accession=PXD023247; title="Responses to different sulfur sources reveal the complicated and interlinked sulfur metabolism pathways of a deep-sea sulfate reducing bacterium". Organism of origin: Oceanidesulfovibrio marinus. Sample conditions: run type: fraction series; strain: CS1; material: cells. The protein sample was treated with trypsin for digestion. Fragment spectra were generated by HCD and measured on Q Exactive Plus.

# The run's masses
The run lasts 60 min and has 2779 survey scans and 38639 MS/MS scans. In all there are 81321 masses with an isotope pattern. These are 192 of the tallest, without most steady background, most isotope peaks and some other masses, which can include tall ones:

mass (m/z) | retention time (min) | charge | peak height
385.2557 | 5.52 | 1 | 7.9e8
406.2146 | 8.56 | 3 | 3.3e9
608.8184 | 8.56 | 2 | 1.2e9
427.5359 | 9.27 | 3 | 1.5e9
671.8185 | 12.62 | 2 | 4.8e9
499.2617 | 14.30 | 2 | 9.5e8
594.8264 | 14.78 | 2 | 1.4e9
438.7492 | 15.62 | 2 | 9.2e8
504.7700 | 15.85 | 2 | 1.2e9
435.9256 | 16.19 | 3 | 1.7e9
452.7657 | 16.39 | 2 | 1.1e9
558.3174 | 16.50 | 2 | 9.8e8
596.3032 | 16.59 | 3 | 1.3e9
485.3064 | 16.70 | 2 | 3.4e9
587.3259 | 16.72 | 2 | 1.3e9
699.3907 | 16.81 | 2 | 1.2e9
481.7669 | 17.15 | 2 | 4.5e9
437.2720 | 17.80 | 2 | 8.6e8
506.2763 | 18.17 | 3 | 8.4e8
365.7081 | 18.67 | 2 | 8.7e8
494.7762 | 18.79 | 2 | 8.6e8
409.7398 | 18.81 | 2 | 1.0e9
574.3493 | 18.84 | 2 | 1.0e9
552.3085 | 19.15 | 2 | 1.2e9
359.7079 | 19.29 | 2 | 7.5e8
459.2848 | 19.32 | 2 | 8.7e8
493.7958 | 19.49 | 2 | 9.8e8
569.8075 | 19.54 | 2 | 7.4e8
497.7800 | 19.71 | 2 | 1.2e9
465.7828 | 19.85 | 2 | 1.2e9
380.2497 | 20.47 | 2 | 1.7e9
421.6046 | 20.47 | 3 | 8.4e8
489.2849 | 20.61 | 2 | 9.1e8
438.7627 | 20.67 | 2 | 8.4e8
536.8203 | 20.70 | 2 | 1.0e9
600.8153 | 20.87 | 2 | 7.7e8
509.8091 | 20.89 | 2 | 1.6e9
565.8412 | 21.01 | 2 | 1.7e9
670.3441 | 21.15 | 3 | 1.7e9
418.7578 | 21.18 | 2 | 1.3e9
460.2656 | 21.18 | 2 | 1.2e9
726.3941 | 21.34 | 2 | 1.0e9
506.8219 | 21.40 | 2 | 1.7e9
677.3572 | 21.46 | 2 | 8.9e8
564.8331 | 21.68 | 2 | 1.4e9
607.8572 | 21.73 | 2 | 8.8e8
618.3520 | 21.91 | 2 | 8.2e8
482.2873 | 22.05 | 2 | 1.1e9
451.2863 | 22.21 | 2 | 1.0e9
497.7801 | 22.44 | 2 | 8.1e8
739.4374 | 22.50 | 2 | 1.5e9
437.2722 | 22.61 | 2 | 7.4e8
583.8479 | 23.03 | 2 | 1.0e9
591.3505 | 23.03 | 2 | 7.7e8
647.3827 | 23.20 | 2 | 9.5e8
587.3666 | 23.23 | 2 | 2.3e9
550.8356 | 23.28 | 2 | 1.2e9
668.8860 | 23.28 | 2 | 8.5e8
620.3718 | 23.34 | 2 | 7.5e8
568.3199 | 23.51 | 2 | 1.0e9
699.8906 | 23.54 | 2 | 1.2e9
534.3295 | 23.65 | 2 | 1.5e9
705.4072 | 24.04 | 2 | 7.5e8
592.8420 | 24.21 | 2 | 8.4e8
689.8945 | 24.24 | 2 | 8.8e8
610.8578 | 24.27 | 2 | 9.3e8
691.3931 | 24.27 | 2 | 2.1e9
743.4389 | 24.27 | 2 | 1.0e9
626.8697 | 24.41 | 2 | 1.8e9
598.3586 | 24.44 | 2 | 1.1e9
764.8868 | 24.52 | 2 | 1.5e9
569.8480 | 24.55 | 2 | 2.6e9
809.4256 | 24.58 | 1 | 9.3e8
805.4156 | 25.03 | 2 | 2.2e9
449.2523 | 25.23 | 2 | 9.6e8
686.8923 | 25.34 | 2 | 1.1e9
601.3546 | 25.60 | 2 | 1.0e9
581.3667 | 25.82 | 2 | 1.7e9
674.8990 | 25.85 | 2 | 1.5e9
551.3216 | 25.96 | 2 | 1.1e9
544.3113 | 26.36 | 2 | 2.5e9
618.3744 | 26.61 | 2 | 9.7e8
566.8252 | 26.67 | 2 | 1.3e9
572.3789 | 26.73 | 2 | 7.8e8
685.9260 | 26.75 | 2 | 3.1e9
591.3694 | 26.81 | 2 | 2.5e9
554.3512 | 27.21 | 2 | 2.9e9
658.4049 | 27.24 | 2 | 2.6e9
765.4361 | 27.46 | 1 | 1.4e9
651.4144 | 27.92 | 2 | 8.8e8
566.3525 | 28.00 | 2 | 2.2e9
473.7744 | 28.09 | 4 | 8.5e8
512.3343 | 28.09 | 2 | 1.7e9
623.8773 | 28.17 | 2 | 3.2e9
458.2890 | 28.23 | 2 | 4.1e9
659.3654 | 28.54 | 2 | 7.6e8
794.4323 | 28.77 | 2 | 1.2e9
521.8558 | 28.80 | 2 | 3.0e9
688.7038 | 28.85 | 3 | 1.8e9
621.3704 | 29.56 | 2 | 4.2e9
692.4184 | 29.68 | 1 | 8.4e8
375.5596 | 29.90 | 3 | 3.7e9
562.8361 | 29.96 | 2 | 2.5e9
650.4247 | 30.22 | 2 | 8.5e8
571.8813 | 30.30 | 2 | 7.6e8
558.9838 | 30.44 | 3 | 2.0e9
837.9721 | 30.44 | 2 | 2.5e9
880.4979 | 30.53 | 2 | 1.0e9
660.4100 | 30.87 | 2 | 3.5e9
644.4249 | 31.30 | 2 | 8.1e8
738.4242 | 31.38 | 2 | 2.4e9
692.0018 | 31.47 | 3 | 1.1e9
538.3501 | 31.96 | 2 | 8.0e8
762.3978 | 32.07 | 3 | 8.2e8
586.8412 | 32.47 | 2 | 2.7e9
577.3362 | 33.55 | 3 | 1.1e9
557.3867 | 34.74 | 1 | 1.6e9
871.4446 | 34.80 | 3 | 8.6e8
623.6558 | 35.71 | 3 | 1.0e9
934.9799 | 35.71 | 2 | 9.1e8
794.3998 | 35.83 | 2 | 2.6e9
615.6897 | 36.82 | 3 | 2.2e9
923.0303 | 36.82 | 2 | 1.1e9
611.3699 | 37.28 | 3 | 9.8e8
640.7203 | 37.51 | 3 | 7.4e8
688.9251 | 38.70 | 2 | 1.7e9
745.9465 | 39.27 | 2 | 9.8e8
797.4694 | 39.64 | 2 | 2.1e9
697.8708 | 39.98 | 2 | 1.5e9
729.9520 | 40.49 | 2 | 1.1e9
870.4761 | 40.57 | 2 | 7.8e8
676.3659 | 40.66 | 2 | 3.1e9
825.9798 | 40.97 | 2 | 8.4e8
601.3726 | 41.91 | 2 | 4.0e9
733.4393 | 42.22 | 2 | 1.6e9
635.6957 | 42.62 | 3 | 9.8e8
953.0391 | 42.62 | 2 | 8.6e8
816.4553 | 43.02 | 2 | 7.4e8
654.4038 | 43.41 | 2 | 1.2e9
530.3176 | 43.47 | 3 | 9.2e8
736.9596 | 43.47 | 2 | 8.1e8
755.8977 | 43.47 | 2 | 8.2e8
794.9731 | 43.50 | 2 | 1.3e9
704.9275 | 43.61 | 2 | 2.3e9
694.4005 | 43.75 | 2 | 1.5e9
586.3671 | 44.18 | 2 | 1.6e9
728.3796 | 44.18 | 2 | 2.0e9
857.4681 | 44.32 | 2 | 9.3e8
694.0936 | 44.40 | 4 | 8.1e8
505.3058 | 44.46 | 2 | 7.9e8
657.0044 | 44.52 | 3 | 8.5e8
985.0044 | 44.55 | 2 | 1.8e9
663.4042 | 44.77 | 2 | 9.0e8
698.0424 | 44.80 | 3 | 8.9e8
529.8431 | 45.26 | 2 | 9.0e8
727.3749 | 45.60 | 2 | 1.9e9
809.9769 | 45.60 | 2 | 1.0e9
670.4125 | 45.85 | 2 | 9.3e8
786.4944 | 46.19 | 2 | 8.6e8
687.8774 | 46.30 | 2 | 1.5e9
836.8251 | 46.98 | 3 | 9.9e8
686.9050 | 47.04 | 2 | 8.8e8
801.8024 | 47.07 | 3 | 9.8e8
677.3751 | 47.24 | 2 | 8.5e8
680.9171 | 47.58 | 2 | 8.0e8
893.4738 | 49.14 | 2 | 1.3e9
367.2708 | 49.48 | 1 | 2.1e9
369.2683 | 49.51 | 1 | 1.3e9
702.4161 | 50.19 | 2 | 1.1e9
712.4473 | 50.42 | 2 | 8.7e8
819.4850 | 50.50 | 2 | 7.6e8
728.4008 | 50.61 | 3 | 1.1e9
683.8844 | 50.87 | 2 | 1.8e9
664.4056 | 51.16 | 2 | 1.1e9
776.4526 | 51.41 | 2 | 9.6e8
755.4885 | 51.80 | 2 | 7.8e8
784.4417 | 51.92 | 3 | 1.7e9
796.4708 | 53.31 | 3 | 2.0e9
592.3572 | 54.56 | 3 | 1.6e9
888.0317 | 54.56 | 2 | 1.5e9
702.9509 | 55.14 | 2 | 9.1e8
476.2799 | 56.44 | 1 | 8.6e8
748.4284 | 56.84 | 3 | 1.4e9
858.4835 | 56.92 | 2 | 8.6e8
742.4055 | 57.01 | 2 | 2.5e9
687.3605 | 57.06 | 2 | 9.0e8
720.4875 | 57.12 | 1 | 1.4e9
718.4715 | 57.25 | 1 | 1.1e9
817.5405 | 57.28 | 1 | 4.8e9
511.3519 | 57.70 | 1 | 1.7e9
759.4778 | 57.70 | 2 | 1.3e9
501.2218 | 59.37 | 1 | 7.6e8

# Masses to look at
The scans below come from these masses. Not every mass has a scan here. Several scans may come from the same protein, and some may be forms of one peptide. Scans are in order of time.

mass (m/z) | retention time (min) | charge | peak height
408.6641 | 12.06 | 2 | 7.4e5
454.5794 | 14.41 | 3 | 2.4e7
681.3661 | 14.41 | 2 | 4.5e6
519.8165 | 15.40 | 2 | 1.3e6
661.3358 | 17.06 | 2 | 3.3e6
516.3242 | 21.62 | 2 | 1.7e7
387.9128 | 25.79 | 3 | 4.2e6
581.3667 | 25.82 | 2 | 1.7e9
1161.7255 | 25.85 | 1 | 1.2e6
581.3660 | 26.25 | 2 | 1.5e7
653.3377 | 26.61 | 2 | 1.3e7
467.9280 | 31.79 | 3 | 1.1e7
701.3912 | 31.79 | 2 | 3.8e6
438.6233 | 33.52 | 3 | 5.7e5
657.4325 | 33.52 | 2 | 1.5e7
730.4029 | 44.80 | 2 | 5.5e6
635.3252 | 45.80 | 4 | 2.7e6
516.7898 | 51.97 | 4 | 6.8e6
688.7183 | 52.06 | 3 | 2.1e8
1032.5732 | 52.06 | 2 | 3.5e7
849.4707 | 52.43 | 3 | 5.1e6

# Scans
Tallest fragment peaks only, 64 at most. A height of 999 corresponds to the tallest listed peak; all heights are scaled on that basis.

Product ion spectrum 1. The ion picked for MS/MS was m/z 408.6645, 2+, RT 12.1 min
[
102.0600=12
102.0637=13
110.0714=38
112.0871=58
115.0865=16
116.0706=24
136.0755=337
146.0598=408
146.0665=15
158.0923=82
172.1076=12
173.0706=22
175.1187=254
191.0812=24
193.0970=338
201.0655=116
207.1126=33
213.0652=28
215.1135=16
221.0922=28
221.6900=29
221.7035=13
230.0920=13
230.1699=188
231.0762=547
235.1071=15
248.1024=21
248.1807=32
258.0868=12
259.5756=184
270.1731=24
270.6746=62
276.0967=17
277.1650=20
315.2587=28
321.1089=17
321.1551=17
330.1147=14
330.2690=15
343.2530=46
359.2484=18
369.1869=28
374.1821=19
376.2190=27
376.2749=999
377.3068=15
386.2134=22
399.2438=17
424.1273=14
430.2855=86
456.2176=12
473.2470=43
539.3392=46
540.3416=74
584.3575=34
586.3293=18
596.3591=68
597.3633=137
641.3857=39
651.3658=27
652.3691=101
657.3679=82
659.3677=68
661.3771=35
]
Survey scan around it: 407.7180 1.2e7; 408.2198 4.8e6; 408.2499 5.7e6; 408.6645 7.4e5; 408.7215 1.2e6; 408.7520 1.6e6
Proposed sequence: unassigned

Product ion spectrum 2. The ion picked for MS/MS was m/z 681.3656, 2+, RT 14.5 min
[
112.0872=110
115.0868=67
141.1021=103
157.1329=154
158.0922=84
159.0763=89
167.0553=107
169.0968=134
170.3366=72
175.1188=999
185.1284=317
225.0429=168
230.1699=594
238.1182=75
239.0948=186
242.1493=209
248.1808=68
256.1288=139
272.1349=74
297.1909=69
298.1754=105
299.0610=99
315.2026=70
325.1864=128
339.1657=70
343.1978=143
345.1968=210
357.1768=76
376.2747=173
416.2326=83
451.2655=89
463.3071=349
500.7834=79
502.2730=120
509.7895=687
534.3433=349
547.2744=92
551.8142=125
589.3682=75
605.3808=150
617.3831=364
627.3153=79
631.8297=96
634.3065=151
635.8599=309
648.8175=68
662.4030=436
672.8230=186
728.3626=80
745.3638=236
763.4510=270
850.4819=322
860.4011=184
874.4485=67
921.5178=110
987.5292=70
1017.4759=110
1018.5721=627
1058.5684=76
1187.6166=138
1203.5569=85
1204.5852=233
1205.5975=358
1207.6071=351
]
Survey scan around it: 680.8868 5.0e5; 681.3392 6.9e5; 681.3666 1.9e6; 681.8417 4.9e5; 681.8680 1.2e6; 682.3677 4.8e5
Proposed sequence: VC[Carbamidomethyl]K[TMT6plex]PC[Carbamidomethyl]IAER
Assignment confidence: very high
From: Multidrug transporter (DQK91_16395, A0A6P1ZCX5)
Peak annotations: 175.1188 y1+ +R, 745.3638 y6+, 551.8142 y7++ +K[TMT6plex], 631.8297 y8++ +C[Carbamidomethyl], 874.4485 b5+, 987.5292 b6+ +I, 1058.5684 b7+ +A, 1187.6166 b8+ +E, 158.0922 y1-NH3+, 589.3682 a3+, 112.0872 imm. R-NH3, 230.1699 tag ion

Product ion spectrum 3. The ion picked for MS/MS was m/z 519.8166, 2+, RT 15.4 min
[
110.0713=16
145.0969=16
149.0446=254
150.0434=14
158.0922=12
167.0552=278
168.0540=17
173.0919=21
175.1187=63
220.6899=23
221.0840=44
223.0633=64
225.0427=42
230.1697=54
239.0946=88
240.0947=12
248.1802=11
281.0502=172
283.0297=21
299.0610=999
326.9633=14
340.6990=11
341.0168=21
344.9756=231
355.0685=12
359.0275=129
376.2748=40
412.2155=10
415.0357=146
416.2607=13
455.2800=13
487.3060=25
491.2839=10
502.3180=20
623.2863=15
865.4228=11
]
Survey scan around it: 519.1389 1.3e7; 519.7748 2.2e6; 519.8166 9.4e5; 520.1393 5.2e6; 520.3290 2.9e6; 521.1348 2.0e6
Proposed sequence: [TMT6plex]-EHLALAR
Assignment confidence: low
From: Uncharacterized protein (DQK91_11875, A0A6P1ZIS0), if the peptide is right
Peak annotations: 175.1187 y1+ +R, 340.6990 b4++, 158.0922 y1-NH3+, 110.0713 imm. H, 230.1697 tag ion

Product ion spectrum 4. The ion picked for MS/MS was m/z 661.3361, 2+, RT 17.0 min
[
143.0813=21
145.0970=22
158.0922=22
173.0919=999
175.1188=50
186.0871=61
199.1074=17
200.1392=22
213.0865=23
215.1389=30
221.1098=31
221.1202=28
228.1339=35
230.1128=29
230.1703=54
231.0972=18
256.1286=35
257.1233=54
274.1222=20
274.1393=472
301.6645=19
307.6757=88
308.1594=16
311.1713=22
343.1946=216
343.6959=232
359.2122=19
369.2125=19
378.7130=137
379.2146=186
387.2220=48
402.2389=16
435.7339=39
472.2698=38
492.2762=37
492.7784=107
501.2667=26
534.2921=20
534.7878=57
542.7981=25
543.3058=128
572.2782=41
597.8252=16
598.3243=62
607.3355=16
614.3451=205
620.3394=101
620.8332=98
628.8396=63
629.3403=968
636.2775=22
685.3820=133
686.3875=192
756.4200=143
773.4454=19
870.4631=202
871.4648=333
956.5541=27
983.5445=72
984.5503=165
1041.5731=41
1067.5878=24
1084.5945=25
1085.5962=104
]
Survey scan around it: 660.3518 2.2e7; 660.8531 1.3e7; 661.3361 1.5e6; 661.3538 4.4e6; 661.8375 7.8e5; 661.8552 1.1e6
Proposed sequence: [TMT6plex]-ELVDM[Oxidation]ANER
Assignment confidence: high
From: Serine/threonine-protein phosphatase (DQK91_09480, A0A6P1ZGM3)
Peak annotations: 175.1188 y1+ +R, 636.2775 y5+, 359.2122 b1+ +[TMT6plex]-E, 686.3875 b4+ +LVD, 158.0922 y1-NH3+, 572.2782 y5-CH4SO+, 230.1703 tag ion

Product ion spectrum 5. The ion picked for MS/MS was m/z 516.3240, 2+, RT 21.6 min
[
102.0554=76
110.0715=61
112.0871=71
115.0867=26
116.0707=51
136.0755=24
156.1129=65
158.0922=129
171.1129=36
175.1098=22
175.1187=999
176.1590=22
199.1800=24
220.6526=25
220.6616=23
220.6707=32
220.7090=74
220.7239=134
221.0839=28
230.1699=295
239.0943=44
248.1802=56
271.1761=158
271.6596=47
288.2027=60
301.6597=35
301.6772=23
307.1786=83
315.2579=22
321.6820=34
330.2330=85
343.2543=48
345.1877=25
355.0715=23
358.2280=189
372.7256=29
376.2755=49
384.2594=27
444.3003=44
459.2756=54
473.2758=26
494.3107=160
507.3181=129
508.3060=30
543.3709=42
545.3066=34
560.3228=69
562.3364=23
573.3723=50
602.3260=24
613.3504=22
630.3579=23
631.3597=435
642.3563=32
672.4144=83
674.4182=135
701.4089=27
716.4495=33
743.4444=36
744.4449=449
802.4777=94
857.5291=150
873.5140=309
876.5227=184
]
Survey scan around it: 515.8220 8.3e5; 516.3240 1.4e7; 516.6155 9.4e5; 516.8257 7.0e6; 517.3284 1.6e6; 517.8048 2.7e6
Proposed sequence: [TMT6plex]-QTTALLR
Assignment confidence: high
From: TetR/AcrR family transcriptional regulator (DQK91_06220, A0A6P1ZM42)
Peak annotations: 175.1187 y1+ +R, 288.2027 y2+ +L, 573.3723 y5+ +TAL, 674.4182 y6+ +T, 358.2280 b1+ +[TMT6plex]-Q, 459.2756 b2+ +T, 560.3228 b3+ +T, 631.3597 b4+ +A, 744.4449 b5+ +L, 857.5291 b6+ +L, 158.0922 y1-NH3+, 271.1761 y2-NH3+, 384.2594 y3-NH3+, 613.3504 b4-H2O+, 330.2330 a1+, 716.4495 a5+, 507.3181 precursor-H2O++, 112.0871 imm. R-NH3, 230.1699 tag ion

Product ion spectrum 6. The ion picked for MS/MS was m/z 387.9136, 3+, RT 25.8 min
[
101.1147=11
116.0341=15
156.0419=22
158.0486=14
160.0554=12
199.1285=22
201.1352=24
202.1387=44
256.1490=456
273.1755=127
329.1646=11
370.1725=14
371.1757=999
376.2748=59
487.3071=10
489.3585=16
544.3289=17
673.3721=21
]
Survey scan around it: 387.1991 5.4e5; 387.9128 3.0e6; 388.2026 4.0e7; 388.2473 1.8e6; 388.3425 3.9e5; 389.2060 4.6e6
Proposed sequence: [TMT6plex]-SLGGEIK[TMT6plex]
Assignment confidence: high
From: Multidrug transporter (DQK91_16395, A0A6P1ZCX5)
Peak annotations: 376.2748 y1+ +K[TMT6plex], 489.3585 y2+ +I, 487.3071 b3+ +[TMT6plex]-SLG, 544.3289 b4+ +G, 673.3721 b5+ +E

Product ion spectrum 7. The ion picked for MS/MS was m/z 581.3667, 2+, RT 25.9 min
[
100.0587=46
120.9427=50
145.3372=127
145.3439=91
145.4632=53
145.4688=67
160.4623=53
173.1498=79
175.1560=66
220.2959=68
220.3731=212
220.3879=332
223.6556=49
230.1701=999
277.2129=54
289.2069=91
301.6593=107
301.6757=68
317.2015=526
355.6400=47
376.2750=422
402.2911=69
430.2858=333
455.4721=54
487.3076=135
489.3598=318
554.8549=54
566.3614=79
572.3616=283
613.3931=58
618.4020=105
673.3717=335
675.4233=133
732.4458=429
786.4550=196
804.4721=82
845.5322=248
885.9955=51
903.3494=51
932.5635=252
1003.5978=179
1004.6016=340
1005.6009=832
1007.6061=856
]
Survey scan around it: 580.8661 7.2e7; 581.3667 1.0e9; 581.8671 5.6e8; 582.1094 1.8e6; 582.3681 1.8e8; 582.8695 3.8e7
Same neutral mass as scan 6, in a different charge state and at about the same time. The peaks in common include scan 6's b3+, b5+, y1+ and y2+.
Proposed sequence: [TMT6plex]-SLGGEIK[TMT6plex]
Assignment confidence: very high
From: Multidrug transporter (DQK91_16395, A0A6P1ZCX5)
Peak annotations: 376.2750 y1+ +K[TMT6plex], 489.3598 y2+ +I, 618.4020 y3+ +E, 675.4233 y4+ +G, 732.4458 y5+ +G, 845.5322 y6+ +L, 317.2015 b1+ +[TMT6plex]-S, 430.2858 b2+ +L, 487.3076 b3+ +G, 673.3717 b5+ +GE, 786.4550 b6+ +I, 289.2069 a1+, 402.2911 a2+, 572.3616 precursor-H2O++, 230.1701 tag ion

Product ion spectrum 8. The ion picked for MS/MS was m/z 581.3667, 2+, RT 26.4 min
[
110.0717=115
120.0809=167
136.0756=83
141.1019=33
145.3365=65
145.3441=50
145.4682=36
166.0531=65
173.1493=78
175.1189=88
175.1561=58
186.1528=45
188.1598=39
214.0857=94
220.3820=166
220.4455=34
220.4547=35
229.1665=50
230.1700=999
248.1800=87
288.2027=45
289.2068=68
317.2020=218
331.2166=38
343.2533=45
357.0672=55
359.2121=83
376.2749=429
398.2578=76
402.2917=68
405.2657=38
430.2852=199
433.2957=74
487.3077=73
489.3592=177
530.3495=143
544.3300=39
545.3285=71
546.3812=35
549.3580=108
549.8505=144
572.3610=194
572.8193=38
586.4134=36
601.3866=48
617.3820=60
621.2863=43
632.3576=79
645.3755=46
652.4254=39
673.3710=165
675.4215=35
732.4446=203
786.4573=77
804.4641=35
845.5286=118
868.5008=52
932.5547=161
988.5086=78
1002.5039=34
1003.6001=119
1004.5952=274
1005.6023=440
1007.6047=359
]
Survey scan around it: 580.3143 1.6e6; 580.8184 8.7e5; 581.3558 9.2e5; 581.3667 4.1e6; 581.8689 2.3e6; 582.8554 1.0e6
Same precursor as scan 7. Recurring here: that scan's b3+, b5+, b6+, y1+, y2+, y4+, y5+ and y6+.
Proposed sequence: [TMT6plex]-SLGGEIK[TMT6plex]
Assignment confidence: very high
From: Multidrug transporter (DQK91_16395, A0A6P1ZCX5)
Peak annotations: 376.2749 y1+ +K[TMT6plex], 489.3592 y2+ +I, 675.4215 y4+ +GE, 732.4446 y5+ +G, 845.5286 y6+ +L, 317.2020 b1+ +[TMT6plex]-S, 430.2852 b2+ +L, 487.3077 b3+ +G, 544.3300 b4+ +G, 673.3710 b5+ +E, 786.4573 b6+ +I, 289.2068 a1+, 402.2917 a2+, 645.3755 a5+, 572.3610 precursor-H2O++, 230.1700 tag ion

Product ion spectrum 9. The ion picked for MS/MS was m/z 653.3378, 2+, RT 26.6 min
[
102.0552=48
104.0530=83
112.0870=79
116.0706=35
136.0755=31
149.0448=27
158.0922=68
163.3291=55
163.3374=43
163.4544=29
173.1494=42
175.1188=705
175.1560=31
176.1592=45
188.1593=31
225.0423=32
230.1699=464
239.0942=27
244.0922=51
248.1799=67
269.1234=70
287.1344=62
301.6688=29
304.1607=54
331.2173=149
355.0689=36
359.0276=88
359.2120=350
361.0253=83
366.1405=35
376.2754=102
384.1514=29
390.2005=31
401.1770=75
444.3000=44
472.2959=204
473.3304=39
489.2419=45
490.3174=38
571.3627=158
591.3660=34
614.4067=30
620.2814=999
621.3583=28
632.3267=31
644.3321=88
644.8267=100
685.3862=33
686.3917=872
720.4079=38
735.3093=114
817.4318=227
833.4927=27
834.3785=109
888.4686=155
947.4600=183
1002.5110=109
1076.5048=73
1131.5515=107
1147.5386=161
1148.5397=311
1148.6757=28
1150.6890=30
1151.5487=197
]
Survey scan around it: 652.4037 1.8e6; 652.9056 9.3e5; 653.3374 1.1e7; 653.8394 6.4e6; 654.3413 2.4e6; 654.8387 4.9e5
Relative to scan 4, the neutral mass is about 16.00 Da lighter. Shared peaks include that scan's b1+, b4+ and y1+. Shifted by that mass: that scan's y5+ to 620.2814.
Proposed sequence: [TMT6plex]-ELVDMANER
Assignment confidence: very high
From: Serine/threonine-protein phosphatase (DQK91_09480, A0A6P1ZGM3)
Peak annotations: 175.1188 y1+ +R, 304.1607 y2+ +E, 489.2419 y4+ +AN, 620.2814 y5+ +M, 735.3093 y6+ +D, 834.3785 y7+ +V, 947.4600 y8+ +L, 359.2120 b1+ +[TMT6plex]-E, 472.2959 b2+ +L, 571.3627 b3+ +V, 686.3917 b4+ +D, 817.4318 b5+ +M, 888.4686 b6+ +A, 1002.5110 b7+ +N, 1131.5515 b8+ +E, 158.0922 y1-NH3+, 287.1344 y2-NH3+, 401.1770 y3-NH3+, 331.2173 a1+, 444.3000 a2+, 644.3321 precursor-H2O++, 644.8267 precursor-NH3++, 244.0922 NE internal, 102.0552 imm. E, 104.0530 imm. M, 112.0870 imm. R-NH3, 230.1699 tag ion

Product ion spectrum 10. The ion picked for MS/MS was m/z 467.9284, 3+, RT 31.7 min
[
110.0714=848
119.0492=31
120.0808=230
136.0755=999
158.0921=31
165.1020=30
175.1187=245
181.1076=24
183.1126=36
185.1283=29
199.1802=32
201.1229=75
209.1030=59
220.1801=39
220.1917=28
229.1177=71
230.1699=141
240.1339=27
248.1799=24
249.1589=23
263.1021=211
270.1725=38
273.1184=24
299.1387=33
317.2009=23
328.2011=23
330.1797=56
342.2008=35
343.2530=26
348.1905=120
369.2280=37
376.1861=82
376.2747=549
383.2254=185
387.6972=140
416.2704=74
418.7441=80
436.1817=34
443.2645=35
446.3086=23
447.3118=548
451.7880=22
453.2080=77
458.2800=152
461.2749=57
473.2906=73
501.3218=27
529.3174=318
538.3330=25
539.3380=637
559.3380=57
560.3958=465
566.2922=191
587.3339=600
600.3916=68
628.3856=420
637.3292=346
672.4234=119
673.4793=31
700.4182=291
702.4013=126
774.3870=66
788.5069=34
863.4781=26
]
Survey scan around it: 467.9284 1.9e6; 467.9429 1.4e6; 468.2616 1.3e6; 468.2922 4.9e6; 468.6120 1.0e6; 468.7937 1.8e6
Proposed sequence: [TMT6plex]-LDAVHAIYDR
Assignment confidence: very high
From: Malto-oligosyltrehalose trehalohydrolase (treZ, A0ABX6NFE9)
Peak annotations: 175.1187 y1+ +R, 453.2080 y3+ +YD, 566.2922 y4+ +I, 637.3292 y5+ +A, 774.3870 y6+ +H, 387.6972 y6++, 343.2530 b1+ +[TMT6plex]-L, 458.2800 b2+ +D, 529.3174 b3+ +A, 628.3856 b4+ +V, 383.2254 b5++ +H, 418.7441 b6++ +A, 158.0921 y1-NH3+, 273.1184 y2-NH3+, 436.1817 y3-NH3+, 501.3218 a3+, 600.3916 a4+, 181.1076 HA-CO internal, 185.1283 AI internal, 209.1030 HA internal, 348.1905 AIY internal, 110.0714 imm. H, 136.0755 imm. Y, 230.1699 tag ion

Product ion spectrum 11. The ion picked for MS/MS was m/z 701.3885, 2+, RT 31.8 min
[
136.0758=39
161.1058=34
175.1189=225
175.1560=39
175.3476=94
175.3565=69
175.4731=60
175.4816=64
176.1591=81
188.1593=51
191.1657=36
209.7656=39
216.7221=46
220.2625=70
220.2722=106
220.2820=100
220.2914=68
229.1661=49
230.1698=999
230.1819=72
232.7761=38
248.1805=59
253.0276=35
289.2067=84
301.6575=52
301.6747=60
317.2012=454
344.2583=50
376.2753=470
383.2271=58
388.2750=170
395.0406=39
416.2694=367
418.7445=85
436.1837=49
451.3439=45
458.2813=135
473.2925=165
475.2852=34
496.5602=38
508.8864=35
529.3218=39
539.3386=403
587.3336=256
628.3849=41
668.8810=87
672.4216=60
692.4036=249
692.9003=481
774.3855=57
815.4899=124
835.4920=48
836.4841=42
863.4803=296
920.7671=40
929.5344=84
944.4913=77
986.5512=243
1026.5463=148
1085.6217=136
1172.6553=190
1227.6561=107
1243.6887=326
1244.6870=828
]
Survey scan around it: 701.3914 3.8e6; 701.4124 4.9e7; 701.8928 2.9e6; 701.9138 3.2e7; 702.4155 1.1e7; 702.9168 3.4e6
The same neutral mass as scan 10, at another charge and at about the same time. Shared peaks include scan 10's b2+, b3+, b4+, b5++, b6++, y1+ and y6+.
Proposed sequence: [TMT6plex]-LDAVHAIYDR
Assignment confidence: high
From: Malto-oligosyltrehalose trehalohydrolase (treZ, A0ABX6NFE9)
Peak annotations: 175.1189 y1+ +R, 774.3855 y6+, 944.4913 y8+ +AV, 458.2813 b2+ +[TMT6plex]-LD, 529.3218 b3+ +A, 628.3849 b4+ +V, 383.2271 b5++ +H, 836.4841 b6+ +A, 418.7445 b6++, 475.2852 b7++ +I, 1227.6561 b9+ +YD, 436.1837 y3-NH3+, 136.0758 imm. Y, 230.1698 tag ion

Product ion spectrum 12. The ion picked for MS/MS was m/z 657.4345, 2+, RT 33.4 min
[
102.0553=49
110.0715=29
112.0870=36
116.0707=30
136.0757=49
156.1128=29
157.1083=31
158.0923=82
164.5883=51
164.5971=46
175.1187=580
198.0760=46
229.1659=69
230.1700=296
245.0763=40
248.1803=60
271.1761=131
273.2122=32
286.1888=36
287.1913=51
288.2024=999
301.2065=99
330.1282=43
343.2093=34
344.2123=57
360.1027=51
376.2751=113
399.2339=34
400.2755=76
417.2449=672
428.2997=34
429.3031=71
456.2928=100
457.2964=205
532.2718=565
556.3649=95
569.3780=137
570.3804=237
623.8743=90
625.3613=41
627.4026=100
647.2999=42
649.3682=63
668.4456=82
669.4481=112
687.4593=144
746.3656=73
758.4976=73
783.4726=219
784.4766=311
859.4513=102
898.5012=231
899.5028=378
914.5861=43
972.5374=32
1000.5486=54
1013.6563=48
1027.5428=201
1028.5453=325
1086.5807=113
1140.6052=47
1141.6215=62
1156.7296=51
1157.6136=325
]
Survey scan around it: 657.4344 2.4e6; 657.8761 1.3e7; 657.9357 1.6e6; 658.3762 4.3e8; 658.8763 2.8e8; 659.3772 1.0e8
Proposed sequence: [TMT6plex]-AVGVAPTLK[TMT6plex]
Assignment confidence: high
From: Serine/threonine-protein phosphatase (DQK91_09480, A0A6P1ZGM3)
Peak annotations: 376.2751 y1+ +K[TMT6plex], 687.4593 y4+ +PTL, 758.4976 y5+ +A, 914.5861 y7+ +GV, 1013.6563 y8+ +V, 301.2065 b1+ +[TMT6plex]-A, 400.2755 b2+ +V, 457.2964 b3+ +G, 556.3649 b4+ +V, 627.4026 b5+ +A, 669.4481 y4-H2O+, 273.2122 a1+, 429.3031 a3+, 230.1700 tag ion
Likely co-fragmented peptide: [TMT6plex]-GGIIVDDELR [z=2] - 175.1187 y1+, 288.2024 y2+, 344.2123 b2+, 417.2449 y3+, 532.2718 y4+, 570.3804 b4+, 647.2999 y5+, 746.3656 y6+, 784.4766 b6+, 859.4513 y7+, 899.5028 b7+, 972.5374 y8+, 1028.5453 b8+, 1141.6215 b9+

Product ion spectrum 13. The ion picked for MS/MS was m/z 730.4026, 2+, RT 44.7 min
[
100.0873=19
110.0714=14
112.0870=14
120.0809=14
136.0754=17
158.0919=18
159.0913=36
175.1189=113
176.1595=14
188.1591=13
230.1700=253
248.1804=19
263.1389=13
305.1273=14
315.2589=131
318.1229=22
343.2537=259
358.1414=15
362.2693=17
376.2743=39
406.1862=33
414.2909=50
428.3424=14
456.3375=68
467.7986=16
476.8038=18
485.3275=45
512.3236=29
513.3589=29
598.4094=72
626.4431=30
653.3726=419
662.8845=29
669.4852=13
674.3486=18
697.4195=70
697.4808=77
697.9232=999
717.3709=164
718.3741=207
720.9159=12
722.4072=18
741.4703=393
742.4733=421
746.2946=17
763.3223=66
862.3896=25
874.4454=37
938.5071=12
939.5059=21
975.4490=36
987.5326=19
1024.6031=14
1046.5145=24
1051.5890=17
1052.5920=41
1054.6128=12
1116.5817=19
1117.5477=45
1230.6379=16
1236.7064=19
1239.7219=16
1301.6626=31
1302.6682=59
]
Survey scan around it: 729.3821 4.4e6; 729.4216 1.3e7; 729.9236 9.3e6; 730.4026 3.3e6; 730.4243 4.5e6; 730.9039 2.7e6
Proposed sequence: [TMT6plex]-LAALVPMEAC[Carbamidomethyl]R
Assignment confidence: very high
From: Malto-oligosyltrehalose trehalohydrolase (treZ, A0ABX6NFE9)
Peak annotations: 175.1189 y1+ +R, 406.1862 y3+ +AC[Carbamidomethyl], 763.3223 y6+ +PME, 862.3896 y7+ +V, 1046.5145 y9+ +AL, 1117.5477 y10+ +A, 343.2537 b1+ +[TMT6plex]-L, 414.2909 b2+ +A, 485.3275 b3+ +A, 598.4094 b4+ +L, 697.4808 b5+ +V, 1054.6128 b8+ +PME, 158.0919 y1-NH3+, 318.1229 y2-NH3+, 746.2946 y6-NH3+, 315.2589 a1+, 669.4852 a5+, 358.1414 PME internal, 112.0870 imm. R-NH3, 230.1700 tag ion

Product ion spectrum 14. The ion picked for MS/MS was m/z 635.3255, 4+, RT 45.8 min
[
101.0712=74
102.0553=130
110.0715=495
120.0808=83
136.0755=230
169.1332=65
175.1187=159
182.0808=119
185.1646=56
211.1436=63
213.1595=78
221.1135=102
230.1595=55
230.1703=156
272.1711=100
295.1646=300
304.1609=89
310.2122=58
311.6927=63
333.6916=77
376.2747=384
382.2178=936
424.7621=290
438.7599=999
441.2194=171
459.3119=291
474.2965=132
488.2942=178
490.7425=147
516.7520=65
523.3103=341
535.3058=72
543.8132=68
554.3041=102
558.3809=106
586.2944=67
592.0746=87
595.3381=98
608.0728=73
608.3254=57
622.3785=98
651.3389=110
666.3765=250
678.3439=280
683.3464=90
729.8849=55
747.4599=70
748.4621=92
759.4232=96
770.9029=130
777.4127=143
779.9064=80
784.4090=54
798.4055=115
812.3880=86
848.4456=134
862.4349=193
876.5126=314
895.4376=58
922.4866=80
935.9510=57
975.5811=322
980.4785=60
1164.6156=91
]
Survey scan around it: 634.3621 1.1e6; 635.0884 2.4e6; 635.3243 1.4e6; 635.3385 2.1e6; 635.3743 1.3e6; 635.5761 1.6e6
Proposed sequence: [TMT6plex]-LWETYLEHVGTPAEELHER
Assignment confidence: very high
From: Metal ABC transporter permease (E8L03_07570, A0ABX6NDX5)
Peak annotations: 175.1187 y1+ +R, 304.1609 y2+ +E, 441.2194 y3+ +H, 221.1135 y3++, 554.3041 y4+ +L, 683.3464 y5+ +E, 812.3880 y6+ +E, 980.4785 y8+ +PA, 490.7425 y8++, 759.4232 b4+, 922.4866 b5+ +Y, 1164.6156 b7+ +LE, 651.3389 b8++ +H, 779.9064 b11++ +VGT, 770.9029 b11-H2O++, 102.0553 imm. E, 110.0715 imm. H, 136.0755 imm. Y, 230.1703 tag ion

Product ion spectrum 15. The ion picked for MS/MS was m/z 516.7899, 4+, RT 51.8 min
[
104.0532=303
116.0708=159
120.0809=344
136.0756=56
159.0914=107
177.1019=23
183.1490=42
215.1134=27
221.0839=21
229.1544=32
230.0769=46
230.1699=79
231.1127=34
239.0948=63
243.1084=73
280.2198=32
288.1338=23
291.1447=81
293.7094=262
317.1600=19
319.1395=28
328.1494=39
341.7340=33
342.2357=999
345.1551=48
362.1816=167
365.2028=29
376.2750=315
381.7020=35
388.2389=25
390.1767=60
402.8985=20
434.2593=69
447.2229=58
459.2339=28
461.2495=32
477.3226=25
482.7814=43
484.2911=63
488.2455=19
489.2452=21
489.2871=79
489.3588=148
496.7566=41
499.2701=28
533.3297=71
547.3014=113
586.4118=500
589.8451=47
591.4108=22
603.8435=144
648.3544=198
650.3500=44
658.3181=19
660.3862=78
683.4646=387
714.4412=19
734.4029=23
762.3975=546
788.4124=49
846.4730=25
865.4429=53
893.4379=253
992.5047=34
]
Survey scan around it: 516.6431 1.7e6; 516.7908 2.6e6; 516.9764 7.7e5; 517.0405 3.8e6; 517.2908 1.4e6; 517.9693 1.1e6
Proposed sequence: [TMT6plex]-GFVDNMVAGGGFPPIK[TMT6plex]
Assignment confidence: very high
From: Multidrug transporter (DQK91_16395, A0A6P1ZCX5)
Peak annotations: 376.2750 y1+ +K[TMT6plex], 489.3588 y2+ +I, 586.4118 y3+ +P, 293.7094 y3++, 683.4646 y4+ +P, 342.2357 y4++, 434.2593 b2+ +[TMT6plex]-GF, 533.3297 b3+ +V, 648.3544 b4+ +D, 762.3975 b5+ +N, 893.4379 b6+ +M, 992.5047 b7+ +V, 734.4029 a5+, 865.4429 a6+, 230.0769 DN internal, 243.1084 AGGG internal, 319.1395 GGGF internal, 104.0532 imm. M, 120.0809 imm. F, 230.1699 tag ion

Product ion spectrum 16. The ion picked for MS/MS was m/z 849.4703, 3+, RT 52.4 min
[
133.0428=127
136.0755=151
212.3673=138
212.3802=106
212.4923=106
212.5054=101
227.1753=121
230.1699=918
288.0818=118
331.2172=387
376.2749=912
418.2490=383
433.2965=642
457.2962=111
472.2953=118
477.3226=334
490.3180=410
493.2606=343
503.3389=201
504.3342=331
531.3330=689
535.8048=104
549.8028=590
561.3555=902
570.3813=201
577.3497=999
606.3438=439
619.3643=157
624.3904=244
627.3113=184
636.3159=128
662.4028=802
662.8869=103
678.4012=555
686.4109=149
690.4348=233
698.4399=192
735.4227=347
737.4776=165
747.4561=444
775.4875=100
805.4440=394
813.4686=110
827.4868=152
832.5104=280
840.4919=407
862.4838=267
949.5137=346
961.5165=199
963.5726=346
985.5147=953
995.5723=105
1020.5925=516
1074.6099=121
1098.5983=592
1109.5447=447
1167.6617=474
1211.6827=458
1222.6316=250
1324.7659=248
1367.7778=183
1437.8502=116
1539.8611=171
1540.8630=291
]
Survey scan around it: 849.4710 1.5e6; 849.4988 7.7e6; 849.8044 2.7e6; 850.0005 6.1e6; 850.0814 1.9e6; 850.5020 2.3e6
Proposed sequence: [TMT6plex]-VQIQDGDILLLC[Carbamidomethyl]SDGLSNK[TMT6plex]
Assignment confidence: very high
From: Serine/threonine-protein phosphatase (DQK91_09480, A0A6P1ZGM3)
Peak annotations: 376.2749 y1+ +K[TMT6plex], 490.3180 y2+ +N, 577.3497 y3+ +S, 690.4348 y4+ +L, 747.4561 y5+ +G, 862.4838 y6+ +D, 949.5137 y7+ +S, 1109.5447 y8+ +C[Carbamidomethyl], 1222.6316 y9+ +L, 457.2962 b2+ +[TMT6plex]-VQ, 570.3813 b3+ +I, 698.4399 b4+ +Q, 813.4686 b5+ +D, 985.5147 b7+ +GD, 1098.5983 b8+ +I, 1211.6827 b9+ +L, 1324.7659 b10+ +L, 1437.8502 b11+ +L, 288.0818 DGD internal, 133.0428 imm. C(cam), 230.1699 tag ion
Likely co-fragmented peptide: [TMT6plex]-TSIFGPELFTK[TMT6plex] [z=2] - 418.2490 b2+, 477.3226 y2+, 531.3330 b3+, 624.3904 y3+, 678.4012 b4+, 735.4227 b5+, 737.4776 y4+, 961.5165 b7+, 963.5726 y6+, 1020.5925 y7+, 1074.6099 b8+, 1167.6617 y8+, 1367.7778 y10+

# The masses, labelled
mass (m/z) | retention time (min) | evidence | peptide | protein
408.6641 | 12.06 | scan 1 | unassigned | -
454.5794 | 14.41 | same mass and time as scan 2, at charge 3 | VC[Carbamidomethyl]K[TMT6plex]PC[Carbamidomethyl]IAER | Multidrug transporter (A0A6P1ZCX5)
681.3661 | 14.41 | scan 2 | VC[Carbamidomethyl]K[TMT6plex]PC[Carbamidomethyl]IAER | Multidrug transporter (A0A6P1ZCX5)
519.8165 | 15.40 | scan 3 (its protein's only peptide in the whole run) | [TMT6plex]-EHLALAR (only a guess) | Uncharacterized protein (A0A6P1ZIS0), if the peptide is right (rests on one peptide)
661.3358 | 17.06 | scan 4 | [TMT6plex]-ELVDM[Oxidation]ANER | Serine/threonine-protein phosphatase (A0A6P1ZGM3)
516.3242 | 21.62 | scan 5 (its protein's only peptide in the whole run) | [TMT6plex]-QTTALLR | TetR/AcrR family transcriptional regulator (A0A6P1ZM42) (rests on one peptide)
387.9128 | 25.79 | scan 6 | [TMT6plex]-SLGGEIK[TMT6plex] | Multidrug transporter (A0A6P1ZCX5)
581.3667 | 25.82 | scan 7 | [TMT6plex]-SLGGEIK[TMT6plex] | Multidrug transporter (A0A6P1ZCX5)
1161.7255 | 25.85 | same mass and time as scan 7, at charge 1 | [TMT6plex]-SLGGEIK[TMT6plex] | Multidrug transporter (A0A6P1ZCX5)
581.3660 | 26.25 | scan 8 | [TMT6plex]-SLGGEIK[TMT6plex] | Multidrug transporter (A0A6P1ZCX5)
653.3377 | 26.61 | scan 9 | [TMT6plex]-ELVDMANER | Serine/threonine-protein phosphatase (A0A6P1ZGM3)
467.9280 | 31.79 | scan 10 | [TMT6plex]-LDAVHAIYDR | treZ
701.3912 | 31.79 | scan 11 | [TMT6plex]-LDAVHAIYDR | treZ
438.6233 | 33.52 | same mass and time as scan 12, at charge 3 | [TMT6plex]-AVGVAPTLK[TMT6plex] | Serine/threonine-protein phosphatase (A0A6P1ZGM3)
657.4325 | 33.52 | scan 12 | [TMT6plex]-AVGVAPTLK[TMT6plex] | Serine/threonine-protein phosphatase (A0A6P1ZGM3)
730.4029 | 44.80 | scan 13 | [TMT6plex]-LAALVPMEAC[Carbamidomethyl]R | treZ
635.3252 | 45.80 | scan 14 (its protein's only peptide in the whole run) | [TMT6plex]-LWETYLEHVGTPAEELHER | Metal ABC transporter permease (A0ABX6NDX5) (rests on one peptide)
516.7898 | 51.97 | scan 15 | [TMT6plex]-GFVDNMVAGGGFPPIK[TMT6plex] | Multidrug transporter (A0A6P1ZCX5)
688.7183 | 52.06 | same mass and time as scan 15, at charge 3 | [TMT6plex]-GFVDNMVAGGGFPPIK[TMT6plex] | Multidrug transporter (A0A6P1ZCX5)
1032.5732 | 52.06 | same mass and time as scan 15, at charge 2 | [TMT6plex]-GFVDNMVAGGGFPPIK[TMT6plex] | Multidrug transporter (A0A6P1ZCX5)
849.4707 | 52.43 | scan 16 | [TMT6plex]-VQIQDGDILLLC[Carbamidomethyl]SDGLSNK[TMT6plex] | Serine/threonine-protein phosphatase (A0A6P1ZGM3)

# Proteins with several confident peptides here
- Scans 2, 6, 7, 8 and 15: 3 peptides of Multidrug transporter (DQK91_16395, A0A6P1ZCX5). These scans cover residues 54-69 and 77-92 of its 124 residues.
- Scans 4, 9, 12 and 16: 3 peptides of Serine/threonine-protein phosphatase (DQK91_09480, A0A6P1ZGM3). These scans cover residues 215-223, 229-247 and 268-276 of its 322 residues.
- Scans 10, 11 and 13: 2 peptides of Malto-oligosyltrehalose trehalohydrolase (treZ, A0ABX6NFE9). These scans cover residues 275-284 and 418-428 of its 627 residues.